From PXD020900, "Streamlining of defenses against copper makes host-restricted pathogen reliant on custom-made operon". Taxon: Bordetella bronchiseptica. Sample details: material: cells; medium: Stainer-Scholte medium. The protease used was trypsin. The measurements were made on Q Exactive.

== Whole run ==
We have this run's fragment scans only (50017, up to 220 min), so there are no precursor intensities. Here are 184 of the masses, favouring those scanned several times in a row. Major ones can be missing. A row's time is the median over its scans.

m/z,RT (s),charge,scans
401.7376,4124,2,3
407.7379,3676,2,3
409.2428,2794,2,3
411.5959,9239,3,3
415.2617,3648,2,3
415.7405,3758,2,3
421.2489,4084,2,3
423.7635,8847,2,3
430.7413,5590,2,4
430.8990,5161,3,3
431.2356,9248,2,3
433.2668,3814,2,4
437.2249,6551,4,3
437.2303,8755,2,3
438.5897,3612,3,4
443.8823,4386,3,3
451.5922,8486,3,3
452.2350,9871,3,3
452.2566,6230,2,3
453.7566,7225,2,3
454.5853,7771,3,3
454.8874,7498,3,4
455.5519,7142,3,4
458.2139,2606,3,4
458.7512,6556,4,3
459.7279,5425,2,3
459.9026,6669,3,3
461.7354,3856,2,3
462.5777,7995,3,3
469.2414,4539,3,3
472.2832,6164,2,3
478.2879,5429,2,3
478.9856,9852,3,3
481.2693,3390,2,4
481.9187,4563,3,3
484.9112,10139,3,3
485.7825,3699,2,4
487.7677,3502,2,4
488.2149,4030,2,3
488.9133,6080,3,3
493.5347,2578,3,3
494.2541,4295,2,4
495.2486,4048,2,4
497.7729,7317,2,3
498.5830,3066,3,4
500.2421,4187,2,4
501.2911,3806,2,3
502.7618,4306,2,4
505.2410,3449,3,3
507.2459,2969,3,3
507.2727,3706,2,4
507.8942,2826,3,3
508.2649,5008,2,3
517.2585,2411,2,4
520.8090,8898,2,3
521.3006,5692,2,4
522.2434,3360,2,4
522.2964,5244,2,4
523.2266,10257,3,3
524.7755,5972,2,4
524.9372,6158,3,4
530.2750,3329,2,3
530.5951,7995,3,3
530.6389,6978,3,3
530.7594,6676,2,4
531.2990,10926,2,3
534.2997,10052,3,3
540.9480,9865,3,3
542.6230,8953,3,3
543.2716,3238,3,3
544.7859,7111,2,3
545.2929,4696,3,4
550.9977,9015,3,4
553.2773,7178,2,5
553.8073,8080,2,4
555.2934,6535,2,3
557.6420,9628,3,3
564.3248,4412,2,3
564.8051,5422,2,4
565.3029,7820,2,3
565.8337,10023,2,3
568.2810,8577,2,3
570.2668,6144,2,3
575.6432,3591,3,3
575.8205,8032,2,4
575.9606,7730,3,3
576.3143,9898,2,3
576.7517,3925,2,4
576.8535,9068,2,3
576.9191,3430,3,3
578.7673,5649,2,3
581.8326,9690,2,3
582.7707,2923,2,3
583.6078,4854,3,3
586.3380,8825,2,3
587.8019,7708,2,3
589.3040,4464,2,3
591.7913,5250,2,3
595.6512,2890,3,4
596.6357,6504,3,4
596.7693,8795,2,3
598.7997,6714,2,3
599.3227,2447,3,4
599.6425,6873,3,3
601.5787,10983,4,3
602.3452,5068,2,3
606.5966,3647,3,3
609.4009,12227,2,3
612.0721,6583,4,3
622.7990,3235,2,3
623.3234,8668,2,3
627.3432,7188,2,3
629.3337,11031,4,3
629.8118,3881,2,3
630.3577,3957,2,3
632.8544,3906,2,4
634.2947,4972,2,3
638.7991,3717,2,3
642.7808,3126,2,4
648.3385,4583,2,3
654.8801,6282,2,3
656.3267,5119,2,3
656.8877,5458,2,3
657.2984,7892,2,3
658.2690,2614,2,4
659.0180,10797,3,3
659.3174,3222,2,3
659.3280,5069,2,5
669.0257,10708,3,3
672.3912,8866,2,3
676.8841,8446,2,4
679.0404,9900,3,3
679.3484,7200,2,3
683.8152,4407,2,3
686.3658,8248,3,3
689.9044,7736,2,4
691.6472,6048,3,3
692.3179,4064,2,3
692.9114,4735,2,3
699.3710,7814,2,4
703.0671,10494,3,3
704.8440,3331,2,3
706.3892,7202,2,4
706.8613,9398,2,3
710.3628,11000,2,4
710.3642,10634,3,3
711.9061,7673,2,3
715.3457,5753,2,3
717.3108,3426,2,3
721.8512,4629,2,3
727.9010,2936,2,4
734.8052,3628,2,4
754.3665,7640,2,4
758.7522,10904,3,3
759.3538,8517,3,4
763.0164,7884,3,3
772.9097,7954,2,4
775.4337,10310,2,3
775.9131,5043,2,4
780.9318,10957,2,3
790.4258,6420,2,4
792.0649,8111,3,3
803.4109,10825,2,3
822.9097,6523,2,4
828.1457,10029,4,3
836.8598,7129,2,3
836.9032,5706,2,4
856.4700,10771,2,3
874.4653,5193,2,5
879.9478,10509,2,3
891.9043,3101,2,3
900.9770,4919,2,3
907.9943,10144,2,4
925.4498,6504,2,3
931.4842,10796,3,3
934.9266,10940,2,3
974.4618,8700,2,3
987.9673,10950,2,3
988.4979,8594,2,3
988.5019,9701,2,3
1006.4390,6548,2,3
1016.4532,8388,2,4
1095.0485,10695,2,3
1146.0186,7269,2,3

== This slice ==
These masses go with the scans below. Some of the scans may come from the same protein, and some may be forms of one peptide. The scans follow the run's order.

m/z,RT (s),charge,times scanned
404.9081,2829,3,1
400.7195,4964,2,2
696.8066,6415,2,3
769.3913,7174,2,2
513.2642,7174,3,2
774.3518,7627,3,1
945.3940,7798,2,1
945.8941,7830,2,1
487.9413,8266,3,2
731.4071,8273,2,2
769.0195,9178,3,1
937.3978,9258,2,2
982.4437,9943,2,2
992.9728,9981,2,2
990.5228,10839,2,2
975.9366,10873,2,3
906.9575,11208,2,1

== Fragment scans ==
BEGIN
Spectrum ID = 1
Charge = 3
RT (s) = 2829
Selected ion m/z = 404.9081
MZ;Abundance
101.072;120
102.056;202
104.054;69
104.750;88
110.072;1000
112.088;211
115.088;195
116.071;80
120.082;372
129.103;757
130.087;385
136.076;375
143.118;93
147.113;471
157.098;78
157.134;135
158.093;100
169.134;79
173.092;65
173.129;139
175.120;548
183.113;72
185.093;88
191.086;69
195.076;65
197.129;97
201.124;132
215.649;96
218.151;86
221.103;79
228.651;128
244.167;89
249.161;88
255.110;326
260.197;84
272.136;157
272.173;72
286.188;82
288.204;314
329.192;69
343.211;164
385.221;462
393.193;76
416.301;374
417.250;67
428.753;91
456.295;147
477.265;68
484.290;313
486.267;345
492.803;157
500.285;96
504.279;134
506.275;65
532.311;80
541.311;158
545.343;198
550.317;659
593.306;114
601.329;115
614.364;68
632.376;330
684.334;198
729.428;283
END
Top candidate: IDRVPSELRK - almost certain, 99%
What each peak is:
ion	m/z
immonium E	102.056
immonium R-NH3	112.088
y_1-H2O	129.103
y_1-NH3	130.087
y_1	147.113
a_2	201.124
y_2-NH3	286.188
b_3	385.221
y_3	416.301
a_4	456.295
b_4	484.290
internal-SELR	486.267
y_8 2+	492.803
y_9-H2O 2+	541.311
y_4	545.343
y_9 2+	550.317
y_5-H2O	614.364
y_5	632.376
y_6	729.428

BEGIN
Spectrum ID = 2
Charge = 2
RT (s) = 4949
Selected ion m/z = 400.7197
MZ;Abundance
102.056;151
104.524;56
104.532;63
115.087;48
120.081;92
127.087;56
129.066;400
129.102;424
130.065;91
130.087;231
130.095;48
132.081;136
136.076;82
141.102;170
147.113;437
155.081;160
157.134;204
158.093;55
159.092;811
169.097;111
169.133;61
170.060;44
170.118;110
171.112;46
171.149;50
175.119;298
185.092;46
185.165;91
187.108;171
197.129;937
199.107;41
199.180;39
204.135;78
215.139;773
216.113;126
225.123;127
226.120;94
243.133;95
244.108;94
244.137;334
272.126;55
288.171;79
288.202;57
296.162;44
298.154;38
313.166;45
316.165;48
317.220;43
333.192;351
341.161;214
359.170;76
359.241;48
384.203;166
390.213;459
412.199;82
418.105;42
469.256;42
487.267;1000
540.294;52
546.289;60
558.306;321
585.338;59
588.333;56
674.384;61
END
Top candidate: EIAPGWK - almost certain, 98%
What each peak is:
ion	m/z
a_1	102.056
internal-PG-CO	127.087
y_1-H2O	129.102
y_1-NH3	130.087
internal-AP-CO	141.102
y_1	147.113
internal-PG	155.081
immonium W	159.092
internal-AP	169.097
a_2	215.139
internal-GW-CO	216.113
b_2-H2O	225.123
internal-APG	226.120
b_2	243.133
internal-GW	244.108
y_4 2+	244.137
b_3-H2O	296.162
y_2-NH3	316.165
y_2	333.192
internal-PGW	341.161
y_3	390.213
internal-APGW	412.199
y_4-H2O	469.256
y_4	487.267
y_5	558.306

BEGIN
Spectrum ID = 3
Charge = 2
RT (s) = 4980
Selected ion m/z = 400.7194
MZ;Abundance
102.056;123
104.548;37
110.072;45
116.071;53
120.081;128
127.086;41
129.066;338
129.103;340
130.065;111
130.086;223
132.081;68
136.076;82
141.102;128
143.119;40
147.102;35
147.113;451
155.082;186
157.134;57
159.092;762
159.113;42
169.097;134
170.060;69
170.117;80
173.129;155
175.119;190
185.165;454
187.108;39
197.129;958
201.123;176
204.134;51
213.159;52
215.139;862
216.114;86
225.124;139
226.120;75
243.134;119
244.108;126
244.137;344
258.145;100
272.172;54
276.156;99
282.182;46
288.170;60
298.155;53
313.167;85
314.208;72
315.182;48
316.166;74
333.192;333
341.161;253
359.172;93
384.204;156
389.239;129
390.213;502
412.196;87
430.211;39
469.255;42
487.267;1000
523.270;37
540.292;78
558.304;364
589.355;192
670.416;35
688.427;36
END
The same precursor as scan 2. The peaks in common include scan 2's b_2, y_1, y_2, y_3, y_4, y_4 2+ and y_5.
Top candidate: EIAPGWK - almost certain, 99%
What each peak is:
ion	m/z
a_1	102.056
internal-PG-CO	127.086
y_1-H2O	129.103
y_1-NH3	130.086
internal-AP-CO	141.102
y_1	147.113
internal-PG	155.082
immonium W	159.092
internal-AP	169.097
a_2	215.139
internal-GW-CO	216.114
b_2-H2O	225.124
internal-APG	226.120
b_2	243.134
internal-GW	244.108
y_4 2+	244.137
internal-IAP	282.182
y_2-H2O	315.182
y_2-NH3	316.166
y_2	333.192
internal-PGW	341.161
y_3	390.213
internal-APGW	412.196
y_4-H2O	469.255
y_4	487.267
y_5	558.304
Likely also present: LVTVLEK [z=2] - b_2 213.159, y_2 276.156, b_3 314.208, y_3 389.239, y_5 589.355, y_6 688.427

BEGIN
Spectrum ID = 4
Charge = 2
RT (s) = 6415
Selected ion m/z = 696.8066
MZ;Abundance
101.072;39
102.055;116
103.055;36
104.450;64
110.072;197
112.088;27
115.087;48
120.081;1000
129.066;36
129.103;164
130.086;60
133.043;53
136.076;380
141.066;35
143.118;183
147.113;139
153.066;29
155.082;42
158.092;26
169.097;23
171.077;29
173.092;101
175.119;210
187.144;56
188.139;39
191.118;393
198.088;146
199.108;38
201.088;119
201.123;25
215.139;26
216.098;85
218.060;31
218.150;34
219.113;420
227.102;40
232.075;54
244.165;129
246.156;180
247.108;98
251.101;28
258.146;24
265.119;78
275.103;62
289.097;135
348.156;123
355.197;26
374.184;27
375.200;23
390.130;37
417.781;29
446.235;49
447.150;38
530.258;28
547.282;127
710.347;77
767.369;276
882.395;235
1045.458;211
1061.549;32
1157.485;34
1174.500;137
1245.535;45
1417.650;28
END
Top candidate: FAEYDGYTAEAR - almost certain, 99%
What each peak is:
ion	m/z
immonium E	102.055
immonium R-NH3	112.088
immonium F	120.081
immonium Y	136.076
internal-TA-H2O	155.082
y_1-NH3	158.092
internal-TA	173.092
y_1	175.119
a_2	191.118
internal-AE	201.088
b_2	219.113
y_2	246.156
internal-YT-H2O	247.108
internal-YT	265.119
b_3	348.156
y_3	375.200
y_4	446.235
y_5-NH3	530.258
y_5	547.282
y_6	710.347
y_7	767.369
y_8	882.395
y_9	1045.458
y_10-NH3	1157.485
y_10	1174.500
y_11	1245.535

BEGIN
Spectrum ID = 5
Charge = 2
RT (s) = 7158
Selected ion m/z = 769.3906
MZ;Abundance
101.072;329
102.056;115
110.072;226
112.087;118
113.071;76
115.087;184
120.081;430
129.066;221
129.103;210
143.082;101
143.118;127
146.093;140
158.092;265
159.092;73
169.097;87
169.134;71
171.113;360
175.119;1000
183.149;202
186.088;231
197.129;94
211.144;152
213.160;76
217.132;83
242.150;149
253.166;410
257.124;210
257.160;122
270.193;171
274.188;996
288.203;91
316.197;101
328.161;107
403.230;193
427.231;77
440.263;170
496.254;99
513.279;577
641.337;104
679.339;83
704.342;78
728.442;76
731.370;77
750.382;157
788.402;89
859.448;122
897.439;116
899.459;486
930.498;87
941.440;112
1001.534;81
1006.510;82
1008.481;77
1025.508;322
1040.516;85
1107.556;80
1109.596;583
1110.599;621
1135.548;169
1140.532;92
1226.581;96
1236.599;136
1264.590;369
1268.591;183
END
Top candidate: LRQDQFAFEEVR - almost certain, 99%
What each peak is:
ion	m/z
immonium Q	101.072
immonium E	102.056
immonium R-NH3	112.087
immonium F	120.081
y_1-NH3	158.092
y_1	175.119
b_2-NH3	253.166
y_2-NH3	257.160
b_2	270.193
y_2	274.188
y_3	403.230
b_4-NH3	496.254
b_4	513.279
b_5	641.337
y_5	679.339
y_11-NH3 2+	704.342
y_6	750.382
b_6	788.402
b_7	859.448
y_7	897.439
b_8	1006.510
y_8-NH3	1008.481
y_8	1025.508
a_9	1107.556
b_9	1135.548
y_9	1140.532
a_10	1236.599
b_10	1264.590
y_10	1268.591
Likely also present: VAAGQPLPAAQDELR [z=2] - b_2 171.113, b_3 242.150, y_2 288.203, b_5 427.231, y_6 731.370, y_8 899.459, y_10 1109.596

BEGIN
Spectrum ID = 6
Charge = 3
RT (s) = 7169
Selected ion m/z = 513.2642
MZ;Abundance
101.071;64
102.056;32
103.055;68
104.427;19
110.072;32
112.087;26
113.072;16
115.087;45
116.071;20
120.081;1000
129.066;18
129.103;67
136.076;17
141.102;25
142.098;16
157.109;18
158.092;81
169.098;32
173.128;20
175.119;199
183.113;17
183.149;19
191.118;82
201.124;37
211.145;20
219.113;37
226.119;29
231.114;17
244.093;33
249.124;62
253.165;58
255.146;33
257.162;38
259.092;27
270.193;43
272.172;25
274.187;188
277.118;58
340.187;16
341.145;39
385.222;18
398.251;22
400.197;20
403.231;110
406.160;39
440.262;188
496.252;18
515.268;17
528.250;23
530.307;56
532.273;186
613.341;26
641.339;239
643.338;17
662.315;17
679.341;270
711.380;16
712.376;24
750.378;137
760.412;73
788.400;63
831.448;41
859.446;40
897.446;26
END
Same neutral mass as scan 5, in a different charge state and at about the same time. Recurring here: that scan's b_6, b_7, y_1, y_2, y_3, y_5, y_6 and y_7.
Top candidate: LRQDQFAFEEVR - almost certain, 99%
What each peak is:
ion	m/z
immonium Q	101.071
immonium E	102.056
immonium R-NH3	112.087
immonium F	120.081
y_1-H2O	157.109
y_1-NH3	158.092
y_1	175.119
b_3-NH3 2+	191.118
internal-FA	219.113
internal-QD	244.093
internal-FE-CO	249.124
b_2-NH3	253.165
y_2-NH3	257.162
internal-EE	259.092
b_2	270.193
y_2	274.187
internal-FE	277.118
y_3-H2O	385.222
b_3	398.251
internal-RQD	400.197
y_3	403.231
internal-FEE	406.160
b_4-NH3	496.252
internal-RQDQ	528.250
y_4	532.273
a_5	613.341
b_5	641.339
y_5-NH3	662.315
y_5	679.341
y_6	750.378
a_6	760.412
b_6	788.400
a_7	831.448
b_7	859.446
y_7	897.446

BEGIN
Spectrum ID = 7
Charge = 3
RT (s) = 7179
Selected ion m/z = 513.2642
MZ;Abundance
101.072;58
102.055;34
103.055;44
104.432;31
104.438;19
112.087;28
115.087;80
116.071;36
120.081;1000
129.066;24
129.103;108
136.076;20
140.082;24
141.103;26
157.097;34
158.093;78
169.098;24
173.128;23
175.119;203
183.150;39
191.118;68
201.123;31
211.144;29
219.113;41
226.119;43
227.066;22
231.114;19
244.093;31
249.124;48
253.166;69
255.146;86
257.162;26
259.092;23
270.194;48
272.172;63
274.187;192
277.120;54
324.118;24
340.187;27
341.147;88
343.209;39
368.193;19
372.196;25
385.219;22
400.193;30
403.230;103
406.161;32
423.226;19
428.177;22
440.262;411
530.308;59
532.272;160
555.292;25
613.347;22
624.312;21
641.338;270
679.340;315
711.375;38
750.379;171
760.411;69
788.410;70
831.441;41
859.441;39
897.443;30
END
Same precursor as scan 6 and at about the same time. Shared peaks include that scan's b_7, y_1, y_2, y_3, y_4, y_5, y_6 and y_7.
Top candidate: LRQDQFAFEEVR - almost certain, 99%
What each peak is:
ion	m/z
immonium Q	101.072
immonium E	102.055
immonium R-NH3	112.087
immonium F	120.081
y_1-NH3	158.093
y_1	175.119
b_3-NH3 2+	191.118
internal-FA	219.113
internal-QD	244.093
internal-FE-CO	249.124
b_2-NH3	253.166
y_2-NH3	257.162
internal-EE	259.092
b_2	270.194
y_2	274.187
internal-FE	277.120
y_3-H2O	385.219
internal-RQD	400.193
y_3	403.230
internal-FEE	406.161
y_4	532.272
b_5-NH3	624.312
b_5	641.338
y_5	679.340
y_6	750.379
a_6	760.411
b_6	788.410
a_7	831.441
b_7	859.441
y_7	897.443
Likely also present: KKPLETVSPQDLGVDPAPR [z=4] - y_2 272.172, y_3 343.209, y_4 440.262, y_5 555.292, y_7 711.375

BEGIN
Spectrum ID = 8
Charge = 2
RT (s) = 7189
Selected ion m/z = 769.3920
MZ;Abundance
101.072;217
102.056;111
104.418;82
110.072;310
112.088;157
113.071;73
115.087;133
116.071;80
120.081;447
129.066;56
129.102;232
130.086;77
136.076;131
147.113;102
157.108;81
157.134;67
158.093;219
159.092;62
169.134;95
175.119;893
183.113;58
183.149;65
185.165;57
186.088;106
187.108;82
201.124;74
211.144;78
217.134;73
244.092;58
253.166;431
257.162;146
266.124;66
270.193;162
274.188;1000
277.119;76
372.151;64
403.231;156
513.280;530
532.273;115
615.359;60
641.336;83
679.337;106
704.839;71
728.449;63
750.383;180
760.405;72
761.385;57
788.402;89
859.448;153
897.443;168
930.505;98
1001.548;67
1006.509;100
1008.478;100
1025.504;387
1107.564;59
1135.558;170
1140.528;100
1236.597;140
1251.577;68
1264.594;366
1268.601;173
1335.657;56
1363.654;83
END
The same neutral mass as scan 6, at another charge and at about the same time. The peaks in common include scan 6's b_7, y_1, y_2, y_3, y_4, y_5, y_6 and y_7.
Top candidate: LRQDQFAFEEVR - almost certain, 99%
What each peak is:
ion	m/z
immonium Q	101.072
immonium E	102.056
immonium R-NH3	112.088
immonium F	120.081
y_1-H2O	157.108
y_1-NH3	158.093
y_1	175.119
internal-QD	244.092
b_2-NH3	253.166
y_2-NH3	257.162
b_2	270.193
y_2	274.188
internal-FE	277.119
internal-QDQ	372.151
y_3	403.231
b_4	513.280
y_4	532.273
b_5	641.336
y_5	679.337
y_6	750.383
b_6	788.402
b_7	859.448
y_7	897.443
b_8	1006.509
y_8-NH3	1008.478
y_8	1025.504
a_9	1107.564
b_9	1135.558
y_9	1140.528
a_10	1236.597
y_10-NH3	1251.577
b_10	1264.594
y_10	1268.601
b_11	1363.654

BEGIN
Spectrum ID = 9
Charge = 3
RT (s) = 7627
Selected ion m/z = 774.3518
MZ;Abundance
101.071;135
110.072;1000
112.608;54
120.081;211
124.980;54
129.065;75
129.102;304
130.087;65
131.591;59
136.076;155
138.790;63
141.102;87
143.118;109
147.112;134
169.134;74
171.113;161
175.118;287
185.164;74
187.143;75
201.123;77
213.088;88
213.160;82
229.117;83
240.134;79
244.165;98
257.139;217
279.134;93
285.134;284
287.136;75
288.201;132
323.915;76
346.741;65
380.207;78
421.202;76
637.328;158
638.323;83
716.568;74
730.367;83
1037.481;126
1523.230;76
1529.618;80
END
Top candidate: HFLNQVC[+57.0215]THM[+15.9949]ADVDYGEIR - highly likely, 90%
What each peak is:
ion	m/z
immonium Q	101.071
immonium H	110.072
immonium F	120.081
immonium Y	136.076
y_1	175.118
a_2	257.139
b_2	285.134
y_2	288.201
b_3-H2O	380.207
y_5	637.328
y_9	1037.481

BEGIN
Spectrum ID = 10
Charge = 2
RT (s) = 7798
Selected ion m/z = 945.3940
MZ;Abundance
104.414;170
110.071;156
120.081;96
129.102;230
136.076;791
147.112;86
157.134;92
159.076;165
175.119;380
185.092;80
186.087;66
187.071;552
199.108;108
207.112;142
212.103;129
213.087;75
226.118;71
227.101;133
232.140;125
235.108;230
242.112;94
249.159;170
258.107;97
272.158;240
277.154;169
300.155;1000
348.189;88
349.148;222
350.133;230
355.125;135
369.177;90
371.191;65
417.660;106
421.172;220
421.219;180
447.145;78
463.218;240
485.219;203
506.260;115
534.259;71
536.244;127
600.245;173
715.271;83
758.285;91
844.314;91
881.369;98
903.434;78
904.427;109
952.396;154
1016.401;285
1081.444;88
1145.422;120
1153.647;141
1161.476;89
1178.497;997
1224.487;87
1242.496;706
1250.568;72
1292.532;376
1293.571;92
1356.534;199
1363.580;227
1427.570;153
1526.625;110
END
Top candidate: DAIYANPEATEDDYM[+15.9949]R - almost certain, 99%
What each peak is:
ion	m/z
immonium Y	136.076
a_2	159.076
y_1	175.119
internal-AN	186.087
b_2	187.071
internal-PE-CO	199.108
internal-YA-CO	207.112
internal-NP	212.103
internal-PE	227.101
internal-YA	235.108
internal-IY-CO	249.159
a_3	272.158
internal-IY	277.154
b_3	300.155
internal-AIY	348.189
internal-YAN	349.148
y_3-CH4SO	421.219
b_4	463.218
y_3	485.219
a_5	506.260
b_5	534.259
y_4-CH4SO	536.244
y_4	600.245
y_5	715.271
y_6	844.314
y_7-CH4SO	881.369
y_8-CH4SO	952.396
y_8	1016.401
y_9-CH4SO	1081.444
y_10-CH4SO	1178.497
y_10-H2O	1224.487
y_10	1242.496
y_11-CH4SO	1292.532
y_11	1356.534
y_12-CH4SO	1363.580
y_12	1427.570

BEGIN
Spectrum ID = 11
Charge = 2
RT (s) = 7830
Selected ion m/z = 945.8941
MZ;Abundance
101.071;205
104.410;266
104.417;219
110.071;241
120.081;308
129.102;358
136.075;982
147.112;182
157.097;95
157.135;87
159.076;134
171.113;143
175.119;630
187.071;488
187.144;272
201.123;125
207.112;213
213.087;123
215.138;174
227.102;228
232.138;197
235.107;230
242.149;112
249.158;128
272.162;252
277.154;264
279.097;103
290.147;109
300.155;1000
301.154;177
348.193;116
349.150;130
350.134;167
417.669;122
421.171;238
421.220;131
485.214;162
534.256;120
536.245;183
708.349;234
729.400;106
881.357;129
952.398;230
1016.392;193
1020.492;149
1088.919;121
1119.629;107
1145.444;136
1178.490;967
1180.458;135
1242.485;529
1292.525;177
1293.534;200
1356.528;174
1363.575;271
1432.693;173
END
Top candidate: DAIYANPEATEDDYM[+15.9949]R via the M+1 peak - almost certain, 99%
What each peak is:
ion	m/z
immonium Y	136.075
a_2	159.076
y_1	175.119
b_2	187.071
a_3	272.162
b_3	300.155
internal-AIY	348.193
internal-YAN	349.150
y_3-CH4SO	421.220
y_3	485.214
b_5	534.256
y_4-CH4SO	536.245
y_7-CH4SO	881.357
y_8-CH4SO	952.398
y_8	1016.392
y_9	1145.444
y_10-CH4SO	1178.490
y_10	1242.485
y_11	1356.528
y_12-CH4SO	1363.575

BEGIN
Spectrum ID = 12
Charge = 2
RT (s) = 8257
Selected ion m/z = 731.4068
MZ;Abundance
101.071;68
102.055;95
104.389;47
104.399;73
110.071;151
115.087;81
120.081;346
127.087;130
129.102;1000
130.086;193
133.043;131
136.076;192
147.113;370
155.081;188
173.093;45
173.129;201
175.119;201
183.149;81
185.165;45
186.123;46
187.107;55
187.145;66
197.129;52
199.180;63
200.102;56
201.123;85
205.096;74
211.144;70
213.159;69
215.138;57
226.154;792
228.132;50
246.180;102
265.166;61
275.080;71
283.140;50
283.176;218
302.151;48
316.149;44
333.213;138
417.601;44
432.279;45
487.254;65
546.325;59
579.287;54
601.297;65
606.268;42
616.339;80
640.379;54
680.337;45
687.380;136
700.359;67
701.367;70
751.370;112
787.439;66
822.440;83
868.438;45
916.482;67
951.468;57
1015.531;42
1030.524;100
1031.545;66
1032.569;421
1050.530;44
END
Top candidate: FGPKPLFENVSVK - almost certain, 99%
What each peak is:
ion	m/z
immonium E	102.055
immonium F	120.081
y_1-H2O	129.102
y_1-NH3	130.086
y_1	147.113
b_2	205.096
y_2	246.180
internal-GPK	283.176
b_3	302.151
y_3	333.213
y_4	432.279
internal-PLFE	487.254
y_5	546.325
internal-PLFEN	601.297
b_6	640.379
internal-PLFENV	700.359
b_7	787.439
y_7	822.440
b_8	916.482
y_9-NH3	1015.531
b_9	1030.524
y_9	1032.569

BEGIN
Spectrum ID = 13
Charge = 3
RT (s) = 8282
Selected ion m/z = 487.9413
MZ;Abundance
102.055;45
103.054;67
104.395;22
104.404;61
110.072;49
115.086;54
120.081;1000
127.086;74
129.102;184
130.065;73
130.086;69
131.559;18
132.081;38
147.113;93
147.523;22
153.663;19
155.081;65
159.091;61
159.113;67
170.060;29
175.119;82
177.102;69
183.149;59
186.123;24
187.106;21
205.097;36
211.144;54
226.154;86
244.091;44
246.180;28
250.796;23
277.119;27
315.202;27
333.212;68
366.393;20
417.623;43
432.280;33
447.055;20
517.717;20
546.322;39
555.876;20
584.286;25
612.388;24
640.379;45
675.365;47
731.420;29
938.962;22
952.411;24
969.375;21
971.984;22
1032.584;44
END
The same neutral mass as scan 12, in a different charge state and at about the same time. The peaks in common include that scan's b_2, b_6, y_1, y_2, y_3, y_4 and y_5.
Top candidate: FGPKPLFENVSVK - almost certain, 99%
What each peak is:
ion	m/z
immonium E	102.055
immonium F	120.081
internal-GP-CO	127.086
y_1-H2O	129.102
y_1-NH3	130.086
y_1	147.113
internal-GP	155.081
internal-VS-CO	159.113
a_2	177.102
internal-PL-CO	183.149
internal-VS	187.106
b_2	205.097
internal-PL	211.144
internal-PK	226.154
internal-EN	244.091
y_2	246.180
internal-FE	277.119
y_3-H2O	315.202
y_3	333.212
y_4	432.280
y_5	546.322
a_6	612.388
b_6	640.379
y_6	675.365

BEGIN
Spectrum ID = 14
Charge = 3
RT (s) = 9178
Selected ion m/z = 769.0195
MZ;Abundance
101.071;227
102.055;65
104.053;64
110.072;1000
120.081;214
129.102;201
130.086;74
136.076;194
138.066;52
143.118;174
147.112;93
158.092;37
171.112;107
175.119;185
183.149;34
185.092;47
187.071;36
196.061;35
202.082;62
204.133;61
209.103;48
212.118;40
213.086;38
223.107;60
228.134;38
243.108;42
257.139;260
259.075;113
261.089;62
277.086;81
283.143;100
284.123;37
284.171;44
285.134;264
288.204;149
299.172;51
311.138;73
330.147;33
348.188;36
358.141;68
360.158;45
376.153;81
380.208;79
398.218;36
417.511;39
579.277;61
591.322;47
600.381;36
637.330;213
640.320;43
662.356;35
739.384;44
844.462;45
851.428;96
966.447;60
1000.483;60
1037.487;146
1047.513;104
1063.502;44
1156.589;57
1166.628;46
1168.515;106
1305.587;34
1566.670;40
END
Against scan 9, this peptide measures about 16.00 Da lighter. Recurring here: scan 9's b_2, y_1, y_2, y_5 and y_9.
Top candidate: HFLNQVC[+57.0215]THMADVDYGEIR - almost certain, 99%
What each peak is:
ion	m/z
immonium Q	101.071
immonium E	102.055
immonium M	104.053
immonium H	110.072
immonium F	120.081
immonium Y	136.076
y_1-NH3	158.092
y_1	175.119
internal-AD	187.071
internal-LN	228.134
internal-NQ	243.108
a_2	257.139
b_2	285.134
y_2	288.204
b_3-H2O	380.208
b_3	398.218
y_5	637.330
b_5	640.320
b_6	739.384
y_7	851.428
y_8	966.447
y_9	1037.487
y_10	1168.515
y_11	1305.587
y_13	1566.670

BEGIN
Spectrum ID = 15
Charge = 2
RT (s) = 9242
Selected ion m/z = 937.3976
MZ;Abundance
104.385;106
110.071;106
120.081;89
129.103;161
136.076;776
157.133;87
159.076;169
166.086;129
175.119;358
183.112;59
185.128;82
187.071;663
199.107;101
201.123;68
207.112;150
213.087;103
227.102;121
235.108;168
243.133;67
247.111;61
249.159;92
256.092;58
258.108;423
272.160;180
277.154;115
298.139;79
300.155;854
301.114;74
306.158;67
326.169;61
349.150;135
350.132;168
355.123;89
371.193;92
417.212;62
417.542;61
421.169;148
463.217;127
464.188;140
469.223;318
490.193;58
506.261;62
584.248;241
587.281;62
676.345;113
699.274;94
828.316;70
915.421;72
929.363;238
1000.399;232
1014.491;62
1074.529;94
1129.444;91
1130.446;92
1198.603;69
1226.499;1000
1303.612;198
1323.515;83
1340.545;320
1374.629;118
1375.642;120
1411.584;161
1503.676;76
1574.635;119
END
Compared with scan 10, this peptide measures about 15.99 Da lighter. Shared peaks include that scan's b_2, b_3, b_4 and y_1. Shifted by that mass: that scan's y_3 to 469.223, y_4 to 584.248, y_5 to 699.274, y_6 to 828.316, y_8 to 1000.399.
Top candidate: DAIYANPEATEDDYMR - almost certain, 99%
What each peak is:
ion	m/z
immonium Y	136.076
internal-AI-CO	157.133
a_2	159.076
y_1	175.119
internal-AI	185.128
b_2	187.071
internal-PE-CO	199.107
internal-YA-CO	207.112
internal-PE	227.102
internal-YA	235.108
internal-IY-CO	249.159
a_3	272.160
internal-IY	277.154
internal-PEA	298.139
b_3	300.155
y_2	306.158
internal-YAN	349.150
b_4	463.217
y_3	469.223
y_4	584.248
y_5	699.274
y_6	828.316
y_7	929.363
y_8	1000.399
y_9	1129.444
y_9 isotope	1130.446
y_10	1226.499
y_11-NH3	1323.515
y_11	1340.545
y_12	1411.584
y_13	1574.635
Likely also present: DAALEAGGDGNNILVC[+57.0215]ER [z=2] - b_3 258.108, b_4 371.193, y_3 464.188, y_5 676.345, y_9 1074.529, y_14 1503.676

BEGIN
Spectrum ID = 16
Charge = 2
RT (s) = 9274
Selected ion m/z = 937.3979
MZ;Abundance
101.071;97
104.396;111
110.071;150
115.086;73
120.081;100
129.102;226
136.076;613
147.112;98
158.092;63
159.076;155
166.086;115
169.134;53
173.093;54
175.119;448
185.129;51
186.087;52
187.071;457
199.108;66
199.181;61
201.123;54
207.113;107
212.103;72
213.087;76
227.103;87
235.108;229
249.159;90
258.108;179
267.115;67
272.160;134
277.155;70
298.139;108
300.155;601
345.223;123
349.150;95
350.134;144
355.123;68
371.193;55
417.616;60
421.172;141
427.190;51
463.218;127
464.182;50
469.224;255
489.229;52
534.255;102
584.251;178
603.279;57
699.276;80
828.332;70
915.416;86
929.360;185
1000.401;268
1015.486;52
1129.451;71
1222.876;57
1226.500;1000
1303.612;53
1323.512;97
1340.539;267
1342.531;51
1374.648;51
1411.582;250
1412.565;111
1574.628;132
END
The same precursor as scan 15. Recurring here: that scan's y_6, y_7, y_8, y_9, y_10, y_11, y_12 and y_13.
Top candidate: DAIYANPEATEDDYMR - almost certain, 99%
What each peak is:
ion	m/z
immonium Y	136.076
y_1-NH3	158.092
a_2	159.076
internal-AT	173.093
y_1	175.119
internal-AI	185.129
internal-AN	186.087
b_2	187.071
internal-PE-CO	199.108
internal-YA-CO	207.113
internal-NP	212.103
internal-PE	227.103
internal-YA	235.108
internal-IY-CO	249.159
a_3	272.160
internal-IY	277.155
internal-PEA	298.139
b_3	300.155
internal-YAN	349.150
b_4	463.218
y_3	469.224
b_5	534.255
y_4	584.251
y_5	699.276
y_6	828.332
y_7	929.360
y_8	1000.401
y_9	1129.451
y_10	1226.500
y_11-NH3	1323.512
y_11	1340.539
y_12	1411.582
y_13	1574.628

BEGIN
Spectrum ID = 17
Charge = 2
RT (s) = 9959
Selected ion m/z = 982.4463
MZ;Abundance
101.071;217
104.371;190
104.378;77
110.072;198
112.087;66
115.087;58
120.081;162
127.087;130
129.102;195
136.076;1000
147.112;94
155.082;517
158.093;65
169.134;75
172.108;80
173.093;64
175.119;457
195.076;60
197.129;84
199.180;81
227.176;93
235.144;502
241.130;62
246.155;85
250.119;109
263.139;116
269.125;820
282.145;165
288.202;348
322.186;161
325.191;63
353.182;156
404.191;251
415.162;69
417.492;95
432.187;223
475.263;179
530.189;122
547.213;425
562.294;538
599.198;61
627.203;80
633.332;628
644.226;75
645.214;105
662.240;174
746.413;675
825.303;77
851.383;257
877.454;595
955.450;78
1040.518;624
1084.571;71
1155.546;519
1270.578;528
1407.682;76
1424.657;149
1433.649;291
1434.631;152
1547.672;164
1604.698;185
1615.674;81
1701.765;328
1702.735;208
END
Top candidate: VYPGNYDDYMLASTQAR - almost certain, 99%
What each peak is:
ion	m/z
immonium Q	101.071
immonium R-NH3	112.087
internal-PG-CO	127.087
immonium Y	136.076
internal-PG	155.082
y_1-NH3	158.093
y_1	175.119
a_2	235.144
y_2	246.155
b_2	263.139
internal-PGN	269.125
internal-YPGN	432.187
y_4	475.263
internal-PGNYD	547.213
y_5	562.294
y_6	633.332
internal-PGNYDD	662.240
y_7	746.413
y_15 2+	851.383
y_8	877.454
y_9	1040.518
y_10	1155.546
y_11	1270.578
y_12	1433.649
y_13	1547.672
y_14	1604.698
y_15	1701.765

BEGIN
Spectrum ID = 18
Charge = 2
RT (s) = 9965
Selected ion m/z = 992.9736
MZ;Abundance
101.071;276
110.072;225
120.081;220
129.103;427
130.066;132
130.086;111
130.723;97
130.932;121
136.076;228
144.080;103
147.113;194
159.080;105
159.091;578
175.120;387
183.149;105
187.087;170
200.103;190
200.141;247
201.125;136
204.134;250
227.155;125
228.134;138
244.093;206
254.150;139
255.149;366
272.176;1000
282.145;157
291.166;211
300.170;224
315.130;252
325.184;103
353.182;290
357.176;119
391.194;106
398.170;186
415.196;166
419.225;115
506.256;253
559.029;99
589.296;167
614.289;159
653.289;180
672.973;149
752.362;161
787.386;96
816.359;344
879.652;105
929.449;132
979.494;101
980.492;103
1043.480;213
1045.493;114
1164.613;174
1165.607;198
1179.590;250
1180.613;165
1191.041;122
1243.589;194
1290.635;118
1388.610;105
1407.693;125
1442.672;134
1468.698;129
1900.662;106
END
Top candidate: WIDQAQSLNIYM[+15.9949]SGASGK - almost certain, 99%
What each peak is:
ion	m/z
immonium Q	101.071
y_1-H2O	129.103
y_1-NH3	130.086
immonium Y	136.076
y_1	147.113
immonium W	159.091
y_2	204.134
a_2	272.176
y_3	291.166
b_2	300.170
internal-DQA	315.130
internal-IDQ	357.176
internal-NIY	391.194
b_3	415.196
y_5	419.225
y_6	506.256
y_7-CH4SO	589.296
b_5	614.289
y_7	653.289
y_8	816.359
y_9	929.449
y_10	1043.480
y_12	1243.589
y_14	1442.672

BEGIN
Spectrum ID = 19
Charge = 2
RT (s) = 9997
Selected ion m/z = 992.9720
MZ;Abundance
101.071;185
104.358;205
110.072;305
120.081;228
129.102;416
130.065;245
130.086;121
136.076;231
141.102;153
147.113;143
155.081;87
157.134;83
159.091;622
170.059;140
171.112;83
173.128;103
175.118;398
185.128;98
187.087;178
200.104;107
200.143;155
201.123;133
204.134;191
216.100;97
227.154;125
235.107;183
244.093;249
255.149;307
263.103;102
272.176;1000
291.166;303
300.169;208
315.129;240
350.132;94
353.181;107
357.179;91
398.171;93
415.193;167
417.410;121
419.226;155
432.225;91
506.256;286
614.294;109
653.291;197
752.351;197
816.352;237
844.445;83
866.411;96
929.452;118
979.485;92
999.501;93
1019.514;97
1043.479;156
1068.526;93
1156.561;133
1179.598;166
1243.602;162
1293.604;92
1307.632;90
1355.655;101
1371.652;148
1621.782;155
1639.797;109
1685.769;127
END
Same precursor as scan 18. Recurring here: that scan's y_2, y_3, y_5, y_6, y_7, y_8, y_10 and y_12.
Top candidate: WIDQAQSLNIYM[+15.9949]SGASGK - almost certain, 99%
What each peak is:
ion	m/z
immonium Q	101.071
y_1-H2O	129.102
y_1-NH3	130.086
immonium Y	136.076
y_1	147.113
immonium W	159.091
internal-SL-CO	173.128
internal-QA	200.104
internal-SL	201.123
y_2	204.134
internal-DQ	244.093
a_2	272.176
y_3	291.166
b_2	300.169
internal-DQA	315.129
b_3	415.193
y_5	419.226
y_6	506.256
b_5	614.294
y_7	653.291
y_8-CH4SO	752.351
y_8	816.352
y_10-CH4SO	979.485
y_10	1043.479
y_11	1156.561
y_12-CH4SO	1179.598
y_12	1243.602
y_13	1371.652
y_16-CH4SO	1621.782
y_16	1685.769

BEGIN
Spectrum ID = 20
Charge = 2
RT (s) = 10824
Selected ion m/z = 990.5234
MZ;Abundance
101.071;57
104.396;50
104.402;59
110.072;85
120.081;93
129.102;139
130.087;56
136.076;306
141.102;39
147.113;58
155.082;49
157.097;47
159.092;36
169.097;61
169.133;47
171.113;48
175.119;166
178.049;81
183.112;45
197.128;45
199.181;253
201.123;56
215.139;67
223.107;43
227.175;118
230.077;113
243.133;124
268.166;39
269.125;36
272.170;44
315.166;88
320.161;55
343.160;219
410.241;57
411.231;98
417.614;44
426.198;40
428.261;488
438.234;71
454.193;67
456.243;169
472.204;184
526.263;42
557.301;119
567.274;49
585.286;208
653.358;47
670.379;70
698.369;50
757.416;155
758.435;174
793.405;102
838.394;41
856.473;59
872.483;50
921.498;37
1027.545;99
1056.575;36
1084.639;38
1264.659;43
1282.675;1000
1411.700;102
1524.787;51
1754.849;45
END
Top candidate: IIGGDLEPSAGNVSLEPGVR - almost certain, 99%
What each peak is:
ion	m/z
internal-GV-CO	129.102
internal-PG	155.082
internal-GV	157.097
internal-IG	171.113
y_1	175.119
internal-SL-H2O	183.112
a_2	199.181
internal-SL	201.123
internal-LE-CO	215.139
b_2	227.175
internal-GGD	230.077
internal-LE	243.133
internal-IGGD	343.160
y_4-NH3	411.231
y_4	428.261
b_5-H2O	438.234
b_5	456.243
internal-PSAGNV	526.263
y_5	557.301
y_6-NH3	653.358
y_6	670.379
b_7	698.369
y_7	757.416
y_8	856.473
y_10	1027.545
y_13-H2O	1264.659
y_13	1282.675
y_14	1411.700
y_15	1524.787

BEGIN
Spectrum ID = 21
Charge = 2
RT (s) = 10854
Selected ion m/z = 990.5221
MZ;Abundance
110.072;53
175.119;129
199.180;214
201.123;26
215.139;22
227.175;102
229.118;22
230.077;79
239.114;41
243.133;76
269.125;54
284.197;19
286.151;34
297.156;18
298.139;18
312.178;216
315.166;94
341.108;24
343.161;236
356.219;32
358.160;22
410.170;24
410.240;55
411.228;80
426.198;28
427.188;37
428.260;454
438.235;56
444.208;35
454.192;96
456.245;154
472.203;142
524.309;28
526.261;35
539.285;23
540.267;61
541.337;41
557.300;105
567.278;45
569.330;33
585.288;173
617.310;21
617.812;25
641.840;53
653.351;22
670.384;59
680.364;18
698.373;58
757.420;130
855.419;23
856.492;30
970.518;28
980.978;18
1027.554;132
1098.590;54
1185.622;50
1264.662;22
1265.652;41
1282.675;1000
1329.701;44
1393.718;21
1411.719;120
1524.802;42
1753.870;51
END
Same precursor as scan 20. Shared peaks include that scan's y_5, y_6, y_7, y_8, y_10, y_13, y_14 and y_15.
Top candidate: IIGGDLEPSAGNVSLEPGVR - almost certain, 99%
What each peak is:
ion	m/z
y_1	175.119
a_2	199.180
internal-SL	201.123
internal-LE-CO	215.139
b_2	227.175
internal-DL	229.118
internal-GGD	230.077
internal-LE	243.133
b_3	284.197
internal-IGGD	343.161
internal-DLE	358.160
y_4	428.260
b_5-H2O	438.235
b_5	456.245
internal-PSAGNV	526.261
a_6	541.337
y_5	557.300
b_6	569.330
y_13 2+	641.840
y_6	670.384
b_7-H2O	680.364
b_7	698.373
y_7	757.420
y_8	856.492
y_10	1027.554
y_11	1098.590
y_12	1185.622
y_13-H2O	1264.662
y_13-NH3	1265.652
y_13	1282.675
y_14-H2O	1393.718
y_14	1411.719
y_15	1524.802
y_18	1753.870

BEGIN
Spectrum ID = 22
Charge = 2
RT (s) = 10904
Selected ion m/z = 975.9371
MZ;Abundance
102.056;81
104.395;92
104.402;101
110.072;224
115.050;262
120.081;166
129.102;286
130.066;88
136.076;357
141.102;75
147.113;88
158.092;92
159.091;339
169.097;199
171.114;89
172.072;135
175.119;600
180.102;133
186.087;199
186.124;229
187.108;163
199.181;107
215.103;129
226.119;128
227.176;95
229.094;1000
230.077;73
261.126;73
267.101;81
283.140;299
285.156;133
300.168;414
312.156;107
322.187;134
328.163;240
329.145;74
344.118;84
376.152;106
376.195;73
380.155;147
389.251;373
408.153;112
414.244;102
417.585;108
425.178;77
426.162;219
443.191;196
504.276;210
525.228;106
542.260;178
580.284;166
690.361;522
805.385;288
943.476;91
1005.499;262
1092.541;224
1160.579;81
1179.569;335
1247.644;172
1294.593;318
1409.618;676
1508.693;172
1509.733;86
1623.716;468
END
Top candidate: GGNVDVDDSSSLDWDTLR - almost certain, 99%
What each peak is:
ion	m/z
b_2	115.050
y_1-NH3	158.092
immonium W	159.091
internal-GN	172.072
y_1	175.119
internal-VD-CO	187.108
internal-VD	215.103
b_3	229.094
a_4	300.168
b_4	328.163
internal-NVD	329.145
y_3	389.251
b_5-H2O	425.178
b_5-NH3	426.162
b_5	443.191
y_4	504.276
b_6-NH3	525.228
b_6	542.260
y_5	690.361
y_6	805.385
y_8	1005.499
y_9	1092.541
y_10	1179.569
y_11	1294.593
y_12	1409.618
y_13	1508.693
y_14	1623.716

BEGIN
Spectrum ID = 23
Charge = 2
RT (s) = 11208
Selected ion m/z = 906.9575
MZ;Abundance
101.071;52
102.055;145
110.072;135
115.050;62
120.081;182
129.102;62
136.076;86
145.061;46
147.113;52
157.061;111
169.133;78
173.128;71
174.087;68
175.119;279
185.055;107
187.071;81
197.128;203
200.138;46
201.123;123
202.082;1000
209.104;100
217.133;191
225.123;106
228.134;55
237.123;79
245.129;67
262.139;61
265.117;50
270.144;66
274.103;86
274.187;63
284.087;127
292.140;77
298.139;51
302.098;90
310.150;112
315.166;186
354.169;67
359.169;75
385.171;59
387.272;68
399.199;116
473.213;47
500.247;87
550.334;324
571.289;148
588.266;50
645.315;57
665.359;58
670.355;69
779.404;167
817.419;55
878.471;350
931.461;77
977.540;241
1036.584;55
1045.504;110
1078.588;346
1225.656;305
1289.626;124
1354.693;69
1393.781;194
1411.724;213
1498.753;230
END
Top candidate: SNLSGEFTVVNDYLVR - almost certain, 99%
What each peak is:
ion	m/z
immonium E	102.055
immonium F	120.081
immonium Y	136.076
internal-SG	145.061
internal-LS-CO	173.128
a_2	174.087
y_1	175.119
b_2-NH3	185.055
internal-GE	187.071
internal-NL-CO	200.138
internal-LS	201.123
b_2	202.082
internal-NL	228.134
internal-SGE	274.103
y_2	274.187
b_3-NH3	298.139
b_3	315.166
b_4-NH3	385.171
y_3	387.272
y_4	550.334
b_6	588.266
y_5	665.359
y_6	779.404
y_7	878.471
y_8	977.540
y_9	1078.588
y_10	1225.656
y_11	1354.693
y_12	1411.724
y_13	1498.753

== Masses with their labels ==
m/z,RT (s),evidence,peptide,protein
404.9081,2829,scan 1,IDRVPSELRK,nrdA
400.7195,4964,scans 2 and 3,EIAPGWK,"ABC transporter, ATP-binding protein YbiT (A0ABR4RD17)"
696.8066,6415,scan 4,FAEYDGYTAEAR,"ABC transporter, ATP-binding protein YbiT (A0ABR4RD17)"
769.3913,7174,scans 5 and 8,LRQDQFAFEEVR,"ABC transporter, ATP-binding protein YbiT (A0ABR4RD17)"
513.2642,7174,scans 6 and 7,LRQDQFAFEEVR,"ABC transporter, ATP-binding protein YbiT (A0ABR4RD17)"
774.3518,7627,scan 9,HFLNQVC[+57.0215]THM[+15.9949]ADVDYGEIR,"ABC transporter, ATP-binding protein YbiT (A0ABR4RD17)"
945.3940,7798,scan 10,DAIYANPEATEDDYM[+15.9949]R,"ABC transporter, ATP-binding protein YbiT (A0ABR4RD17)"
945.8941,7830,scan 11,DAIYANPEATEDDYM[+15.9949]R via the M+1 peak,"ABC transporter, ATP-binding protein YbiT (A0ABR4RD17)"
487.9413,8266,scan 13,FGPKPLFENVSVK,"ABC transporter, ATP-binding protein YbiT (A0ABR4RD17)"
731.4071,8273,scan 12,FGPKPLFENVSVK,"ABC transporter, ATP-binding protein YbiT (A0ABR4RD17)"
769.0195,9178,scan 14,HFLNQVC[+57.0215]THMADVDYGEIR,"ABC transporter, ATP-binding protein YbiT (A0ABR4RD17)"
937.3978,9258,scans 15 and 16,DAIYANPEATEDDYMR,"ABC transporter, ATP-binding protein YbiT (A0ABR4RD17)"
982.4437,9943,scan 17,VYPGNYDDYMLASTQAR,"ABC transporter, ATP-binding protein YbiT (A0ABR4RD17)"
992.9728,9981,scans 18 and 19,WIDQAQSLNIYM[+15.9949]SGASGK,nrdA
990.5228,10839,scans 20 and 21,IIGGDLEPSAGNVSLEPGVR,"ABC transporter, ATP-binding protein YbiT (A0ABR4RD17)"
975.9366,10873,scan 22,GGNVDVDDSSSLDWDTLR,nrdA
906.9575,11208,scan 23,SNLSGEFTVVNDYLVR,nrdA

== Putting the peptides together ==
- Scans 1, 18, 19, 22 and 23: 4 peptides of Ribonucleoside-diphosphate reductase (nrdA, A0A0H3LQT8). These scans cover residues 741-758, 801-816, 842-851 and 874-891 of its 975 residues.
- Scans 2, 3, 4, 5, 6, 7, 8, 9, 10, 11, 12, 13, 14, 15, 16, 17, 20 and 21: 8 peptides of ABC transporter, ATP-binding protein YbiT (L490_2851, A0ABR4RD17). These scans cover residues 11-23, 46-65, 69-80, 100-115, 123-134, 155-161 and 213-248 of its 534 residues.